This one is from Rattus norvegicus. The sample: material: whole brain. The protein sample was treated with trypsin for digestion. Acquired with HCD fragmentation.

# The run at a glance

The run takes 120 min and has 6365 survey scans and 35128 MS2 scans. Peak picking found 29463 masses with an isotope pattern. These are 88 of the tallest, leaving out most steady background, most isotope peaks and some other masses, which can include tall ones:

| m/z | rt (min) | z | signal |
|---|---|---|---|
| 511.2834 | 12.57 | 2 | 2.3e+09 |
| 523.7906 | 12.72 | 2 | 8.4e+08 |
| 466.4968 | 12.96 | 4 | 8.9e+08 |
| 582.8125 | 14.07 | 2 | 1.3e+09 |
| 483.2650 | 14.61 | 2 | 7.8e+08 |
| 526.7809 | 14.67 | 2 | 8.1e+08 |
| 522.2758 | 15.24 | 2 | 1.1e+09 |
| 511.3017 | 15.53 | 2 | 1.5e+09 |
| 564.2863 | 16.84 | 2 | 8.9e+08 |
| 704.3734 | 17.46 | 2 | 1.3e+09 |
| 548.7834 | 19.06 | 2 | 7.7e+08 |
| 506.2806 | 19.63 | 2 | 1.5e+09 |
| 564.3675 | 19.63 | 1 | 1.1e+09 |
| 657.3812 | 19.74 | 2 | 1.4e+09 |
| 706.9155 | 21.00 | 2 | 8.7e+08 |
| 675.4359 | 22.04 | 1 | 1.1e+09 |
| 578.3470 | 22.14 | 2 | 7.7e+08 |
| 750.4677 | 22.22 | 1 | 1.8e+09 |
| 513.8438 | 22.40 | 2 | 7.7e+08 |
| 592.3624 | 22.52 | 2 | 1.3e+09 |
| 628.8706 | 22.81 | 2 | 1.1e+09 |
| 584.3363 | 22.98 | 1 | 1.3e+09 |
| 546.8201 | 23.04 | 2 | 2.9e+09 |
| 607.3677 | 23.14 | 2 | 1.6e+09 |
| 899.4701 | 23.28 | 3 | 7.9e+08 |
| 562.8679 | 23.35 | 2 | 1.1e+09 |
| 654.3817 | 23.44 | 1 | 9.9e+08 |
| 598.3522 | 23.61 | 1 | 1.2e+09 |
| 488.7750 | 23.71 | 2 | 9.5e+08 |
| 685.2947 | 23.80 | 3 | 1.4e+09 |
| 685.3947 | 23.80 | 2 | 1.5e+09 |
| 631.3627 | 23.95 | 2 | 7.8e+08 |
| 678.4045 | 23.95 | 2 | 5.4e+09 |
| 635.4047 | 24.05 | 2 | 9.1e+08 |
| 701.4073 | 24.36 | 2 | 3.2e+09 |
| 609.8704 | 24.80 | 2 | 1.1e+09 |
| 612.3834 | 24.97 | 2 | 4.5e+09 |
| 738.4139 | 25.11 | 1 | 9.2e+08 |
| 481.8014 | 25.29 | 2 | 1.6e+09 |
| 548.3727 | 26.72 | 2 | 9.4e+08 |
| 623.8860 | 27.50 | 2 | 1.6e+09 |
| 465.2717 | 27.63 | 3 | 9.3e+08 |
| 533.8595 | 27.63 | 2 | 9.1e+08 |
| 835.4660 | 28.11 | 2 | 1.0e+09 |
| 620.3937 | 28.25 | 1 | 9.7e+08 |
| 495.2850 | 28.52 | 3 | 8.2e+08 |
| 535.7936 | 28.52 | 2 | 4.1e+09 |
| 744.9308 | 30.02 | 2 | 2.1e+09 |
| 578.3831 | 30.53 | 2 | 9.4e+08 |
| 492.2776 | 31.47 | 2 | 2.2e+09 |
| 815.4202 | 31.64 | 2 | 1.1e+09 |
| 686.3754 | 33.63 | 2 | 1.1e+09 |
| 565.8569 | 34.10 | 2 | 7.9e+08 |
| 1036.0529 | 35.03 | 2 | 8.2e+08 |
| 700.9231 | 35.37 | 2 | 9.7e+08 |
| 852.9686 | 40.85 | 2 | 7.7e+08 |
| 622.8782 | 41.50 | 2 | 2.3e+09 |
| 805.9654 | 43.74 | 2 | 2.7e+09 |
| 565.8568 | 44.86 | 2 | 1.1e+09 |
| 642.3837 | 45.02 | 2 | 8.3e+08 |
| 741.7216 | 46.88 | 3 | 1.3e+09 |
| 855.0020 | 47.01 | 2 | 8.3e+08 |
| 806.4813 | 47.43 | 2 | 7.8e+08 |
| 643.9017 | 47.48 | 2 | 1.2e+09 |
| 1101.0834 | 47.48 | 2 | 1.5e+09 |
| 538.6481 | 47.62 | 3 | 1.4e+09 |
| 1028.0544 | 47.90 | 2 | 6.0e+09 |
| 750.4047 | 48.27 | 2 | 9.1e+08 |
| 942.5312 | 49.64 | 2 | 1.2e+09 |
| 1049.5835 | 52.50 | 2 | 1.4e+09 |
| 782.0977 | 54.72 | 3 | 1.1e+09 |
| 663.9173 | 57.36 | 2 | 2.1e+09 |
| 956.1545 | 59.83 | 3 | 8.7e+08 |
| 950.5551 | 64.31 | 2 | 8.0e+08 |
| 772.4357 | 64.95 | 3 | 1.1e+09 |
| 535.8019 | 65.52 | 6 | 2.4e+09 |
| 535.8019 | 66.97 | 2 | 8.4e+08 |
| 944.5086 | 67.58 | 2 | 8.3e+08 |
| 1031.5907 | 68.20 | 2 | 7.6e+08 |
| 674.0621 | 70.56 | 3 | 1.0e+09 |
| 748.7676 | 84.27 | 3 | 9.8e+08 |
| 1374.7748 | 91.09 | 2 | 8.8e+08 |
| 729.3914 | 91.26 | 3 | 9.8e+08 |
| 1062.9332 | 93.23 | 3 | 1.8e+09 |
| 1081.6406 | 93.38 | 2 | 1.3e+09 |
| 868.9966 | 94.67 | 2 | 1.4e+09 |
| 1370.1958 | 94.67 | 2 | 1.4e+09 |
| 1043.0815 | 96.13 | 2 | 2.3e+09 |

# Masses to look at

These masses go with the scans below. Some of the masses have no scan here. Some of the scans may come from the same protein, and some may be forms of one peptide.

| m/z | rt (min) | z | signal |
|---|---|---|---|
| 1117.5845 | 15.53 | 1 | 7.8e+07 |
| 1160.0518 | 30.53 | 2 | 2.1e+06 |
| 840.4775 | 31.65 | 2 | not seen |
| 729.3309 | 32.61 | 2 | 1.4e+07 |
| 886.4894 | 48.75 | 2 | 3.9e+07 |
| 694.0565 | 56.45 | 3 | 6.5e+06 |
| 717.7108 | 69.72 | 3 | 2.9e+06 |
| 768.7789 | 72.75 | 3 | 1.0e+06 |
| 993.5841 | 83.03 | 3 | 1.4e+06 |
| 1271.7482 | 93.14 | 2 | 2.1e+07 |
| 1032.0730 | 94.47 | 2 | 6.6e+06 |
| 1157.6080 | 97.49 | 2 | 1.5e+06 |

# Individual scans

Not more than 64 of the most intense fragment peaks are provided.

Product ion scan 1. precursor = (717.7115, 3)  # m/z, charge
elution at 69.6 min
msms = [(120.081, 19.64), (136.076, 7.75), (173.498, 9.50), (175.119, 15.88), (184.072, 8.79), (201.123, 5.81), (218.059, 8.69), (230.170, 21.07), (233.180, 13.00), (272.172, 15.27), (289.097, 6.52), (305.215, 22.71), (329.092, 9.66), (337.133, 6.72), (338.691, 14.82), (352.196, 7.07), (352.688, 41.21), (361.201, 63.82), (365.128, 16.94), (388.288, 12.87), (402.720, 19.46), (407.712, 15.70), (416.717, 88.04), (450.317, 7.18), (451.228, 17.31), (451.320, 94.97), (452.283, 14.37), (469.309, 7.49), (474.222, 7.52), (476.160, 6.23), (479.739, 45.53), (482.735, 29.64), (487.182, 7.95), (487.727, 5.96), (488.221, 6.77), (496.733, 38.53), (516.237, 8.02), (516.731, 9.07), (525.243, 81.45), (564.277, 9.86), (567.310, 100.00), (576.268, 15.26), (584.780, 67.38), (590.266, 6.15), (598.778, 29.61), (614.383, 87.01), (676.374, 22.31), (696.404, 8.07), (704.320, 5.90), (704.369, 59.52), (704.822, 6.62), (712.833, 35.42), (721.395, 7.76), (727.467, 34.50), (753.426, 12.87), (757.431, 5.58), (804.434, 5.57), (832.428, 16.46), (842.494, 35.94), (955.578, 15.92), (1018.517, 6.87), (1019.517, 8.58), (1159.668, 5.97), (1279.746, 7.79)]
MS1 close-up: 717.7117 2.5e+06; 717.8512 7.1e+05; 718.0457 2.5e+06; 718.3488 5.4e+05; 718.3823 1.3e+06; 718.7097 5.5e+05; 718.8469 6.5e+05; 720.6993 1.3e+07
Sequence: (+304.21)-FDHQC(+57.02)GFLDIYK(+304.21)
Confidence in the match: 99%
Could also be: none in contention
From: Guanylate cyclase soluble subunit alpha-2 (Gucy1a2, Q9WVI4)
Identified fragments: 120.081: Imm-F, 136.076: Imm-Y, 218.059: int(C(+57.02)G), 289.097: int(QC(+57.02)), 305.215: intact tag, 352.688: b3^2+, 365.128: int(C(+57.02)GF), 407.712: b4-H2O^2+, 416.717: b4^2+, 451.320: y1, 452.283: b1, 487.727: b5-H2O^2+, 488.221: b5-NH3^2+, 496.733: b5^2+, 516.237: b6-H2O^2+, 516.731: b6-NH3^2+, 525.243: b6^2+, 567.310: b2, 590.266: b7-NH3^2+, 598.778: b7^2+, 614.383: y2, 676.374: a3, 704.320: b9-NH3^2+, 704.369: b3, 704.822: b9-NH3^2+ isotope, 712.833: b9^2+, 727.467: y3, 804.434: a4, 832.428: b4, 842.494: y4, 955.578: y5, 1159.668: y7

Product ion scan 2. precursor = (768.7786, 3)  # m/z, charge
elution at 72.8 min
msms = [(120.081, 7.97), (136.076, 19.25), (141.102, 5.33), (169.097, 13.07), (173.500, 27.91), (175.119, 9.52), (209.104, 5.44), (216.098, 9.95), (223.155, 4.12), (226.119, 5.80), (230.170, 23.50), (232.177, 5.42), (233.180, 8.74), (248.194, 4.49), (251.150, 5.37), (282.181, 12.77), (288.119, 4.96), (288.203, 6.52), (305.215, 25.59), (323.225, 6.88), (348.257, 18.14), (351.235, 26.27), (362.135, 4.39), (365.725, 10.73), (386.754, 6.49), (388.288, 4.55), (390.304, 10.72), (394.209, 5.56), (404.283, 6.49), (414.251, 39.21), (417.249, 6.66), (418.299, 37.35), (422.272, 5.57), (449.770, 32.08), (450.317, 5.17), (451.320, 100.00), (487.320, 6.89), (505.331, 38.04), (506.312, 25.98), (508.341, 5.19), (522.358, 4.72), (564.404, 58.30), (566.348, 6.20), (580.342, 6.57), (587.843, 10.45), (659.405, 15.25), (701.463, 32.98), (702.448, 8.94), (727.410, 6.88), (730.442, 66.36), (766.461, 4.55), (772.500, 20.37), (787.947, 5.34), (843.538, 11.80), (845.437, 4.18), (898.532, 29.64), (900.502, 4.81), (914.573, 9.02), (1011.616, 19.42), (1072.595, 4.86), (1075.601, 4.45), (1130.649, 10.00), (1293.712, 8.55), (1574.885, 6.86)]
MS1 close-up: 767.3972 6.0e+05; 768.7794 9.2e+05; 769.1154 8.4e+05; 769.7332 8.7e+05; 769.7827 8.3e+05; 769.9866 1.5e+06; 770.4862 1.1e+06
Sequence: (+304.21)-LSPGAPALYSEAAAHLK(+304.21)
Confidence in the match: 99%
Could also be: none in contention
From: Erythrocyte membrane protein band 4.1 like 4B (Epb41l4b, A0A0G2K3H4)
Identified fragments: 136.076: Imm-Y, 141.102: int(AP-CO), 169.097: int(AP), 209.104: int(AH), 223.155: int(HL-CO), 226.119: int(PGA), 251.150: int(HL), 282.181: int(PAL), 288.119: int(SEA), 305.215: intact tag, 351.235: y3^2+, 386.754: y4^2+, 390.304: a1, 394.209: int(PGAPA), 418.299: b1, 422.272: y5^2+, 451.320: y1, 487.320: b2-H2O, 505.331: b2, 564.404: y2, 659.405: b4, 701.463: y3, 702.448: a5, 730.442: b5, 772.500: y4, 787.947: y12^2+, 843.538: y5, 898.532: b7, 900.502: y15^2+, 914.573: y6, 1011.616: b8, 1130.649: y8, 1293.712: y9, 1574.885: y12

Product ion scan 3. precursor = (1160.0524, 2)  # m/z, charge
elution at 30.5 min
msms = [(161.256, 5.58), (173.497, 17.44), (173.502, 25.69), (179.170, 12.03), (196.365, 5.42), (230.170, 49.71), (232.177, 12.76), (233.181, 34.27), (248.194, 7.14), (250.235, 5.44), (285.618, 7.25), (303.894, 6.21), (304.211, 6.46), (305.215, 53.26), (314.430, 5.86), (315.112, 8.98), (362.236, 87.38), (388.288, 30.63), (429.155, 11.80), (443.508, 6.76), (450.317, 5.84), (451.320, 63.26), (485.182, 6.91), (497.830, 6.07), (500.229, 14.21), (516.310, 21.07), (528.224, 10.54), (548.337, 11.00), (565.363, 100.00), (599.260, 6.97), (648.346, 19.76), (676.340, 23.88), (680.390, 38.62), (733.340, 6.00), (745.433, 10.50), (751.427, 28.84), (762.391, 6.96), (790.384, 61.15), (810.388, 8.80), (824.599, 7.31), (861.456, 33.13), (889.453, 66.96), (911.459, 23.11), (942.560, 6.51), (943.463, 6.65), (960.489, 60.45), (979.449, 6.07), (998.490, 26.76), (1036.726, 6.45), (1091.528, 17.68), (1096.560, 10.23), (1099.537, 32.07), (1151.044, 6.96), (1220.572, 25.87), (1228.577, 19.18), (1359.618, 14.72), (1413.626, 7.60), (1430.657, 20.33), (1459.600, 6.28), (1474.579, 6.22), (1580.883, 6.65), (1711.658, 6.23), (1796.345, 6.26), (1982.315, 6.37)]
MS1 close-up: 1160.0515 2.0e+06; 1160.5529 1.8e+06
Sequence: (+304.21)-GPGC(+57.02)NVAMETSC(+57.02)ADNK(+304.21)
Confidence in the match: 99%
Could also be: none in contention
From: Teneurin-2 (Tenm2, Q9R1K2)
Identified fragments: 305.215: intact tag, 315.112: int(PGC(+57.02)), 362.236: b1, 429.155: int(PGC(+57.02)N), 451.320: y1, 516.310: b3, 528.224: int(PGC(+57.02)NV), 548.337: y2-NH3, 565.363: y2, 599.260: int(PGC(+57.02)NVA), 648.346: a4, 676.340: b4, 680.390: y3, 751.427: y4, 762.391: a5, 790.384: b5, 861.456: a6, 889.453: b6, 911.459: y5, 943.463: b7-NH3, 960.489: b7, 979.449: y15^2+, 998.490: y6, 1091.528: b8, 1099.537: y7, 1151.044: precursor-H2O^2+, 1220.572: b9, 1228.577: y8, 1359.618: y9, 1413.626: y10-NH3, 1430.657: y10

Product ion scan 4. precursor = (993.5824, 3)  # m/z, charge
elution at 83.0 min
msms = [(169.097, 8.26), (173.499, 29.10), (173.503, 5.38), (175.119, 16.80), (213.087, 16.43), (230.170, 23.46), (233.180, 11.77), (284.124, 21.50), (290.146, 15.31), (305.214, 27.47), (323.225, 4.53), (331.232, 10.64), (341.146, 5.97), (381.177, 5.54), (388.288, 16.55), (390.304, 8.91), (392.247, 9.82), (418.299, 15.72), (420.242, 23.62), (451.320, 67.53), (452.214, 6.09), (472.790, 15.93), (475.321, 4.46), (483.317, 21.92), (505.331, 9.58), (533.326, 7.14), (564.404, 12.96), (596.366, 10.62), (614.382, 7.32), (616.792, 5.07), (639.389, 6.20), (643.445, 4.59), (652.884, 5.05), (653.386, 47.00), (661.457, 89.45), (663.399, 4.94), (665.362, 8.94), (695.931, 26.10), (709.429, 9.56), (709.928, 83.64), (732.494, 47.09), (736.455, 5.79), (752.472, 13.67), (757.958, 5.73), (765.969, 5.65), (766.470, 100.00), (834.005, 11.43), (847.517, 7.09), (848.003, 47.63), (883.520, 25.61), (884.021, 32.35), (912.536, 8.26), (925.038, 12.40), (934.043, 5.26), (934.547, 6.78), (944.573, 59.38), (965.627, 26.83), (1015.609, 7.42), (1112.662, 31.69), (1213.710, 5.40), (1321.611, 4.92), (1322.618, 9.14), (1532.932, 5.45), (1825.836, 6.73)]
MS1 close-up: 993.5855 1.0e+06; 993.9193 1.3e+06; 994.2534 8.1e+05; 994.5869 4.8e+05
Sequence: (+304.21)-DLK(+304.21)PENLLYATPAPDAPLK(+304.21)
Confidence in the match: 99%
Could also be: none in contention
From: Calcium/calmodulin-dependent protein kinase type IV (Camk4, P13234)
Identified fragments: 169.097: int(PA), 213.087: int(PD), 284.124: int(APD), 305.214: intact tag, 331.232: y3^2+, 341.146: int(PEN), 381.177: int(PAPD), 392.247: a1, 420.242: b1, 451.320: y1, 452.214: int(PAPDA), 472.790: y6^2+, 483.317: b3^2+, 505.331: a2, 533.326: b2, 564.404: y2, 596.366: b5^2+, 643.445: y3-H2O, 653.386: b6^2+, 661.457: y3, 709.928: b7^2+, 732.494: y4, 757.958: b8-NH3^2+, 766.470: b8^2+, 847.517: y5, 848.003: b9^2+, 883.520: b10^2+, 884.021: b10^2+ isotope, 925.038: b11-H2O^2+, 934.043: b11^2+, 934.547: b11^2+ isotope, 944.573: y6, 965.627: b3, 1015.609: y7, 1112.662: y8, 1213.710: y9

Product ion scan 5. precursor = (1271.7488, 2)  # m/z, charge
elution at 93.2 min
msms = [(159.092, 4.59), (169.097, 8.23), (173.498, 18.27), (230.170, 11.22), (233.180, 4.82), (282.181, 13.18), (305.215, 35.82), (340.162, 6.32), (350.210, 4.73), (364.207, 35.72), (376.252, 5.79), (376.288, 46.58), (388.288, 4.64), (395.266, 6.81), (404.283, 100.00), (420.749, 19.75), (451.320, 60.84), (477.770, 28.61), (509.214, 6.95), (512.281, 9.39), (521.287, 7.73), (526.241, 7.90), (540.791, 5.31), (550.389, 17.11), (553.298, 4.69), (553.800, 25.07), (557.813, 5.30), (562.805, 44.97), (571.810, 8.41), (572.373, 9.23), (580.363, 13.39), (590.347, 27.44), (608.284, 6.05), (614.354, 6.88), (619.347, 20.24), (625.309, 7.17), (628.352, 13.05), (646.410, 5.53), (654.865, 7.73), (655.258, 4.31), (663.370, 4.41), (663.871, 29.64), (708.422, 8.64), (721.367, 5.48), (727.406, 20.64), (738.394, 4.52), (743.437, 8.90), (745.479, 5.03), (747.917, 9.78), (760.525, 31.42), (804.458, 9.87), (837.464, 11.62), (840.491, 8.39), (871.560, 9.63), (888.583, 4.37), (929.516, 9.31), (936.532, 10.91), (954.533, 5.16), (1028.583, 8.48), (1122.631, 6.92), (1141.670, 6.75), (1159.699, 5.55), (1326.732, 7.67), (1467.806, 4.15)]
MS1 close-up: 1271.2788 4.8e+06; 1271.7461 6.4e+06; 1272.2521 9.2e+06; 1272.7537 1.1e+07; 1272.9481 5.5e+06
Sequence: (+304.21)-VPAGNWVLIEGVDQPIVK(+304.21)
Confidence in the match: 99%
Could also be: none in contention
From: 116 kDa U5 small nuclear ribonucleoprotein component (Eftud2, F1LM66)
Identified fragments: 159.092: Imm-W, 305.215: intact tag, 340.162: int(PAGN), 376.288: a1, 404.283: b1, 451.320: y1, 526.241: int(PAGNW), 550.389: y2, 572.373: b3, 625.309: int(PAGNWV), 743.437: b5, 760.525: y4, 871.560: y5-NH3, 888.583: y5, 929.516: b6, 1028.583: b7, 1141.670: b8, 1159.699: y8

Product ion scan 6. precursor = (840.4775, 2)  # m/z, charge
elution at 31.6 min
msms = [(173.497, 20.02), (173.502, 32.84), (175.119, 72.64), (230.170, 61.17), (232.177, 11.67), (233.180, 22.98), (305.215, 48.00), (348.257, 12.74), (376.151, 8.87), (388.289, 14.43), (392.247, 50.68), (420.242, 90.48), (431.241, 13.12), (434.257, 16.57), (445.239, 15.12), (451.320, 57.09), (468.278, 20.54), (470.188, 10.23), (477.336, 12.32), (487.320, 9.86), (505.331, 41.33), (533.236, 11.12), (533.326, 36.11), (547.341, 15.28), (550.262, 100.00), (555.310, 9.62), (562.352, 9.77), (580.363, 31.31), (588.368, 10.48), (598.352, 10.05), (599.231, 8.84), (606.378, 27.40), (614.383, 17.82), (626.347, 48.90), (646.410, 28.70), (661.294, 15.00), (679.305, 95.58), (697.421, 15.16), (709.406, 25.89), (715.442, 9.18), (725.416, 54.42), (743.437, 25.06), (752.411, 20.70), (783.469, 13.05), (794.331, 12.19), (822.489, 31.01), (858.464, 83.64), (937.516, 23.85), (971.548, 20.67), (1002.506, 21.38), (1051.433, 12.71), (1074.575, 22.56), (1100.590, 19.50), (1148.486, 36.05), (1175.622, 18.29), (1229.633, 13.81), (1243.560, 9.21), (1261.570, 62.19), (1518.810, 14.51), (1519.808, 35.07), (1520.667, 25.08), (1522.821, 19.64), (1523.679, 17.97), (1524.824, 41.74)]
Sequence: (+304.21)-SITHDIEEK(+304.21)
Confidence in the match: 99%
Could also be: none in contention
From: Septin-9 (Septin9, Q9QZR6)
Identified fragments: 305.215: intact tag, 392.247: b1, 451.320: y1, 477.336: a2, 487.320: b2-H2O, 505.331: b2, 562.352: y2-H2O, 580.363: y2, 588.368: b3-H2O, 606.378: b3, 709.406: y3, 715.442: a4, 743.437: b4, 822.489: y4, 858.464: b5, 937.516: y5, 971.548: b6, 1074.575: y6, 1100.590: b7, 1175.622: y7, 1229.633: b8

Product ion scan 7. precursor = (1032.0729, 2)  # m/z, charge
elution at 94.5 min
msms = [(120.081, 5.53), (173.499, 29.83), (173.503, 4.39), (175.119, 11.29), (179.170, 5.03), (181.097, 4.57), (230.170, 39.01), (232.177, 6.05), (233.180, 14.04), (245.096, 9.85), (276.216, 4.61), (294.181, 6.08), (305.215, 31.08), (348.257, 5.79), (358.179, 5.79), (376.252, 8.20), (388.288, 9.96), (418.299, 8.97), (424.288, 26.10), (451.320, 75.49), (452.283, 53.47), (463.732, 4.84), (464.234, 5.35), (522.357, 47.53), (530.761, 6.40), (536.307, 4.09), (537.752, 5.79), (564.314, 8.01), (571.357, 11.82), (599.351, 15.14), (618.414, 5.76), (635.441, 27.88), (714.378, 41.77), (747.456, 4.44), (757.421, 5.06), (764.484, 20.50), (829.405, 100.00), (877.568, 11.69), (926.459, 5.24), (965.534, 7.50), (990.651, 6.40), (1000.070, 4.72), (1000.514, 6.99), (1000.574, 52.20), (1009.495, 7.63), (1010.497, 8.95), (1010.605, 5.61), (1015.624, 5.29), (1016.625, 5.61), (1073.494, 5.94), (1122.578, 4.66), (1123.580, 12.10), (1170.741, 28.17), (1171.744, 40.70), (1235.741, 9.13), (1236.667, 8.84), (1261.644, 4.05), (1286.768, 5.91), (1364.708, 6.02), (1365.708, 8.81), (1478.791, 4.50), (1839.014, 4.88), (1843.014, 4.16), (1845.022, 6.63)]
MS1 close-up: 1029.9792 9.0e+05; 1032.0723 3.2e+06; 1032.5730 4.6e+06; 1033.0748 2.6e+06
Sequence: (+304.21)-FFDDPM(+15.99)LLELAK(+304.21)
Confidence in the match: 99%
Could also be: none in contention
From: 116 kDa U5 small nuclear ribonucleoprotein component (Eftud2, F1LM66)
Identified fragments: 120.081: Imm-F, 245.096: int(PM(+15.99)), 305.215: intact tag, 358.179: int(PM(+15.99)L), 424.288: a1, 451.320: y1, 452.283: b1, 522.357: y2, 571.357: a2, 599.351: b2, 618.414: y3-NH3, 635.441: y3, 714.378: b3, 747.456: y4-NH3, 764.484: y4, 829.405: b4, 877.568: y5, 926.459: b5, 990.651: y6, 1000.070: precursor-CH4SO^2+, 1009.495: b6-CH4SO, 1010.497: b6-CH4SO isotope, 1073.494: b6, 1122.578: b7-CH4SO, 1170.741: y8-CH4SO, 1171.744: y8-CH4SO isotope, 1364.708: b9-CH4SO, 1365.708: b9-CH4SO isotope

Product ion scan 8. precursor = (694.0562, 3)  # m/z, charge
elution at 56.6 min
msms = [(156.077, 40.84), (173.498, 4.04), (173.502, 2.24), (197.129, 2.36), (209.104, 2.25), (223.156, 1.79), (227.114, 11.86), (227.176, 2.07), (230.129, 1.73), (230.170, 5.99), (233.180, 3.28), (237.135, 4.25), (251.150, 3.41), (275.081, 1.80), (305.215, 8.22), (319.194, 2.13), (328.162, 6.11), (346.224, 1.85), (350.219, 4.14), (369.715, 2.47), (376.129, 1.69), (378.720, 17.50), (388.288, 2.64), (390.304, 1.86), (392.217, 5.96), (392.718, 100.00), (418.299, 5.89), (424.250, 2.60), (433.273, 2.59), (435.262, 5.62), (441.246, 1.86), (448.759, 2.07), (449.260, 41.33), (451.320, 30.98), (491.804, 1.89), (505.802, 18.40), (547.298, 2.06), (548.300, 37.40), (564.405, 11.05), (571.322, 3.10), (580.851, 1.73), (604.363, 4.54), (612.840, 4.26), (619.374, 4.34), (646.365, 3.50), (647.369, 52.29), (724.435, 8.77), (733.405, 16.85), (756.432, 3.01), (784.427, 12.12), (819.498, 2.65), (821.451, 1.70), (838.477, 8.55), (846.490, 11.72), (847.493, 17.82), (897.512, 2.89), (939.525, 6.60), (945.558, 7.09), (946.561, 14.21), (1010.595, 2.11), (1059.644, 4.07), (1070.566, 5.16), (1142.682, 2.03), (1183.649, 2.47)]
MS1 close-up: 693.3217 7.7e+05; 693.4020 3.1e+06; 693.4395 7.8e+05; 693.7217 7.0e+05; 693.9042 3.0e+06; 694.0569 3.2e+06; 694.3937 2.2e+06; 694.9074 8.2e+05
Sequence: (+304.21)-QDVHLLMTNC(+57.02)IK(+304.21)
Confidence in the match: 99%
Could also be: none in contention
From: AP-1 complex subunit gamma (Ap1g1, A0A8I5Y697)
Identified fragments: 223.156: int(HL-CO), 227.176: int(LL), 237.135: int(VH), 251.150: int(HL), 275.081: int(NC(+57.02)), 305.215: intact tag, 350.219: int(VHL), 376.129: int(TNC(+57.02)), 392.718: b4^2+, 433.273: b1, 449.260: b5^2+, 451.320: y1, 505.802: b6^2+, 548.300: b2, 564.405: y2, 571.322: b7^2+, 612.840: b8-H2O^2+, 619.374: a3, 647.369: b3, 724.435: y3, 756.432: a4, 784.427: b4, 821.451: y4-NH3, 838.477: y4, 897.512: b5, 939.525: y5, 1010.595: b6, 1070.566: y6, 1183.649: y7

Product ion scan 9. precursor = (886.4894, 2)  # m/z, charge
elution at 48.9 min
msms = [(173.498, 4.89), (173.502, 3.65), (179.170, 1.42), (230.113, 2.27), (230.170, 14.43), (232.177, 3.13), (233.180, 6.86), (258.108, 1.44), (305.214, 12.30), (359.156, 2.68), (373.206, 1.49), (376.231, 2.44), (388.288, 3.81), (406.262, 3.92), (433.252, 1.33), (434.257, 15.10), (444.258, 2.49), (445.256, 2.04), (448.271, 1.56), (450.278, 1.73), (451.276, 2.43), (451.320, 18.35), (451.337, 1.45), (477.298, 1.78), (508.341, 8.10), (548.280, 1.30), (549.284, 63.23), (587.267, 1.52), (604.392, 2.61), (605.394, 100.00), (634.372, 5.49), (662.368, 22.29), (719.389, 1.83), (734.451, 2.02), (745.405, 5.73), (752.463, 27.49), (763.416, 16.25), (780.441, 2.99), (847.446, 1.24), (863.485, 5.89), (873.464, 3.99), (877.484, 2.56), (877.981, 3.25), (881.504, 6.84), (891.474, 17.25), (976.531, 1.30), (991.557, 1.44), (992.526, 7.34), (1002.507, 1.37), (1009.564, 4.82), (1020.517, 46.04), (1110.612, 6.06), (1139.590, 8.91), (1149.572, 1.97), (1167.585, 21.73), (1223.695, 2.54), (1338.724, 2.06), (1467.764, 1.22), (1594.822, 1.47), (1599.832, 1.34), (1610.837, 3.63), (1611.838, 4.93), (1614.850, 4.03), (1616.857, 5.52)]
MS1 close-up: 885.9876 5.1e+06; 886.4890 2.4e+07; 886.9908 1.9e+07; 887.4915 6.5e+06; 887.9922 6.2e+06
Sequence: (+304.21)-EDITQEFPGK(+304.21)
Confidence in the match: 99%
Could also be: none in contention
From: Eukaryotic translation initiation factor 4 gamma 2 (Eif4g2, A0ABZ3NNC4)
Identified fragments: 230.113: int(TQ), 258.108: int(QE), 305.214: intact tag, 359.156: int(TQE), 406.262: a1, 434.257: b1, 451.320: y1, 508.341: y2, 549.284: b2, 605.394: y3, 634.372: a3, 662.368: b3, 734.451: y4-H2O, 745.405: b4-H2O, 752.463: y4, 763.416: b4, 863.485: a5, 873.464: b5-H2O, 877.484: precursor-H2O^2+, 877.981: precursor-NH3^2+, 881.504: y5, 891.474: b5, 991.557: y6-H2O, 992.526: a6, 1002.507: b6-H2O, 1009.564: y6, 1020.517: b6, 1110.612: y7, 1139.590: a7, 1149.572: b7-H2O, 1167.585: b7, 1223.695: y8, 1338.724: y9

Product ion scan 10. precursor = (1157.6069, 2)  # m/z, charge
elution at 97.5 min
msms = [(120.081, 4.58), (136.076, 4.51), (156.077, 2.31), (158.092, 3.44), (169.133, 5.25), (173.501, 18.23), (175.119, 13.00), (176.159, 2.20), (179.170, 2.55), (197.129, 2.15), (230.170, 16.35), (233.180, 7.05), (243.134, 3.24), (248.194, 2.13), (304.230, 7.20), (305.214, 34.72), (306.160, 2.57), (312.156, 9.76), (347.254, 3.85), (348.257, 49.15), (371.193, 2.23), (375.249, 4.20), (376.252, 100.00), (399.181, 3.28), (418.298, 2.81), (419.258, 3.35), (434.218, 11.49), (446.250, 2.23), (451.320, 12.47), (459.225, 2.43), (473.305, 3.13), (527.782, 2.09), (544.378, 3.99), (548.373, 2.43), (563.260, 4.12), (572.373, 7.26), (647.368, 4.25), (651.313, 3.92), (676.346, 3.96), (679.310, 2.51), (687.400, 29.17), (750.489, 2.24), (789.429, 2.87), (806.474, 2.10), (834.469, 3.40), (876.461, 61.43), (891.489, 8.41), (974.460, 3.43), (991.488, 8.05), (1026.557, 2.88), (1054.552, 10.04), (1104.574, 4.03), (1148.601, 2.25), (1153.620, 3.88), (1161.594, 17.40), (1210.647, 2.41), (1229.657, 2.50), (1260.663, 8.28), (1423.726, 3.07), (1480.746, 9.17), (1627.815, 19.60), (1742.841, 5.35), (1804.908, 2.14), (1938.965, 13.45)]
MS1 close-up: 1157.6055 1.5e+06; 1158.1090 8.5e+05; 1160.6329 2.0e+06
Sequence: (+304.21)-APVDFGYVGIDSILEQMR
Confidence in the match: 99%
Could also be: none in contention
From: Septin-9 (Septin9, Q9QZR6)
Identified fragments: 120.081: Imm-F, 136.076: Imm-Y, 158.092: y1-NH3, 169.133: int(PV-CO), 175.119: y1, 197.129: int(PV), 243.134: int(LE), 305.214: intact tag, 306.160: y2, 312.156: int(PVD), 348.257: a1, 371.193: int(LEQ), 376.252: b1, 434.218: y3, 459.225: int(PVDF), 473.305: b2, 544.378: a3, 563.260: y4, 572.373: b3, 676.346: y5, 679.310: int(PVDFGY), 687.400: b4, 789.429: y6, 806.474: a5, 834.469: b5, 876.461: y7, 891.489: b6, 974.460: y8-NH3, 991.488: y8, 1026.557: a7, 1054.552: b7, 1104.574: y9, 1148.601: precursor-H2O^2+, 1153.620: b8, 1161.594: y10, 1210.647: b9, 1260.663: y11, 1423.726: y12, 1480.746: y13, 1627.815: y14, 1742.841: y15, 1938.965: y17

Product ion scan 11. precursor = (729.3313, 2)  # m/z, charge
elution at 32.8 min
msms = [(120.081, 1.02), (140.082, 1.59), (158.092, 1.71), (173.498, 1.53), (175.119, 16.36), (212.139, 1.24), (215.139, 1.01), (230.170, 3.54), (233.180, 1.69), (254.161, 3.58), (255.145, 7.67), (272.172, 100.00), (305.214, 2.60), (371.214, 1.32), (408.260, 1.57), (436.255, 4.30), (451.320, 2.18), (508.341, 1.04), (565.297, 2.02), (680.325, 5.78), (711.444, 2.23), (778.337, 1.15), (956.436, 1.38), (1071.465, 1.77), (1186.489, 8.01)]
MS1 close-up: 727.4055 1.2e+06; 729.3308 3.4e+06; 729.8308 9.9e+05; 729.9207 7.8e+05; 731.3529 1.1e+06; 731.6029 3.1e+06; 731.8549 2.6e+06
Sequence: (+304.21)-MEDFEDDPR
Confidence in the match: 99%
Could also be: none in contention
From: WD repeat domain 13 (Wdr13, G3V6Q3)
Identified fragments: 120.081: Imm-F, 158.092: y1-NH3, 175.119: y1, 254.161: y2-H2O, 255.145: y2-NH3, 272.172: y2, 305.214: intact tag, 408.260: a1, 436.255: b1, 565.297: b2, 680.325: b3, 778.337: y6, 956.436: b5, 1071.465: b6, 1186.489: b7

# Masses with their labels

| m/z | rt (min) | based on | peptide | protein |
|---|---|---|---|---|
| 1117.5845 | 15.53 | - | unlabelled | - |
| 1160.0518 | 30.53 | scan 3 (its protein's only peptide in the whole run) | (+304.21)-GPGC(+57.02)NVAMETSC(+57.02)ADNK(+304.21) | Tenm2 (rests on one peptide) |
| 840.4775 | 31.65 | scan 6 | (+304.21)-SITHDIEEK(+304.21) | Septin9 |
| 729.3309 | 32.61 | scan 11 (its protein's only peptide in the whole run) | (+304.21)-MEDFEDDPR | Wdr13 (rests on one peptide) |
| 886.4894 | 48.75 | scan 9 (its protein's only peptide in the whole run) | (+304.21)-EDITQEFPGK(+304.21) | Eif4g2 (rests on one peptide) |
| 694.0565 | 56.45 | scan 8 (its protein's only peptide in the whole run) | (+304.21)-QDVHLLMTNC(+57.02)IK(+304.21) | Ap1g1 (rests on one peptide) |
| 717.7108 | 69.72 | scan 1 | (+304.21)-FDHQC(+57.02)GFLDIYK(+304.21) | Gucy1a2 |
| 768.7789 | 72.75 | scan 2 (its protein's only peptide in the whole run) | (+304.21)-LSPGAPALYSEAAAHLK(+304.21) | Epb41l4b (rests on one peptide) |
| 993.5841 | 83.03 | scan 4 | (+304.21)-DLK(+304.21)PENLLYATPAPDAPLK(+304.21) | Camk4 |
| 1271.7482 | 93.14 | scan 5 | (+304.21)-VPAGNWVLIEGVDQPIVK(+304.21) | Eftud2 |
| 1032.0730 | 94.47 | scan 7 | (+304.21)-FFDDPM(+15.99)LLELAK(+304.21) | Eftud2 |
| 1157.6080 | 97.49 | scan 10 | (+304.21)-APVDFGYVGIDSILEQMR | Septin9 |

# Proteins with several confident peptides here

- Scans 5 and 7: 2 peptides of 116 kDa U5 small nuclear ribonucleoprotein component (Eftud2, F1LM66). These scans cover residues 541-558 and 949-960 of its 969 residues.
- Scans 6 and 10: 2 peptides of Septin-9 (Septin9, Q9QZR6). These scans cover residues 252-269 and 324-332 of its 564 residues.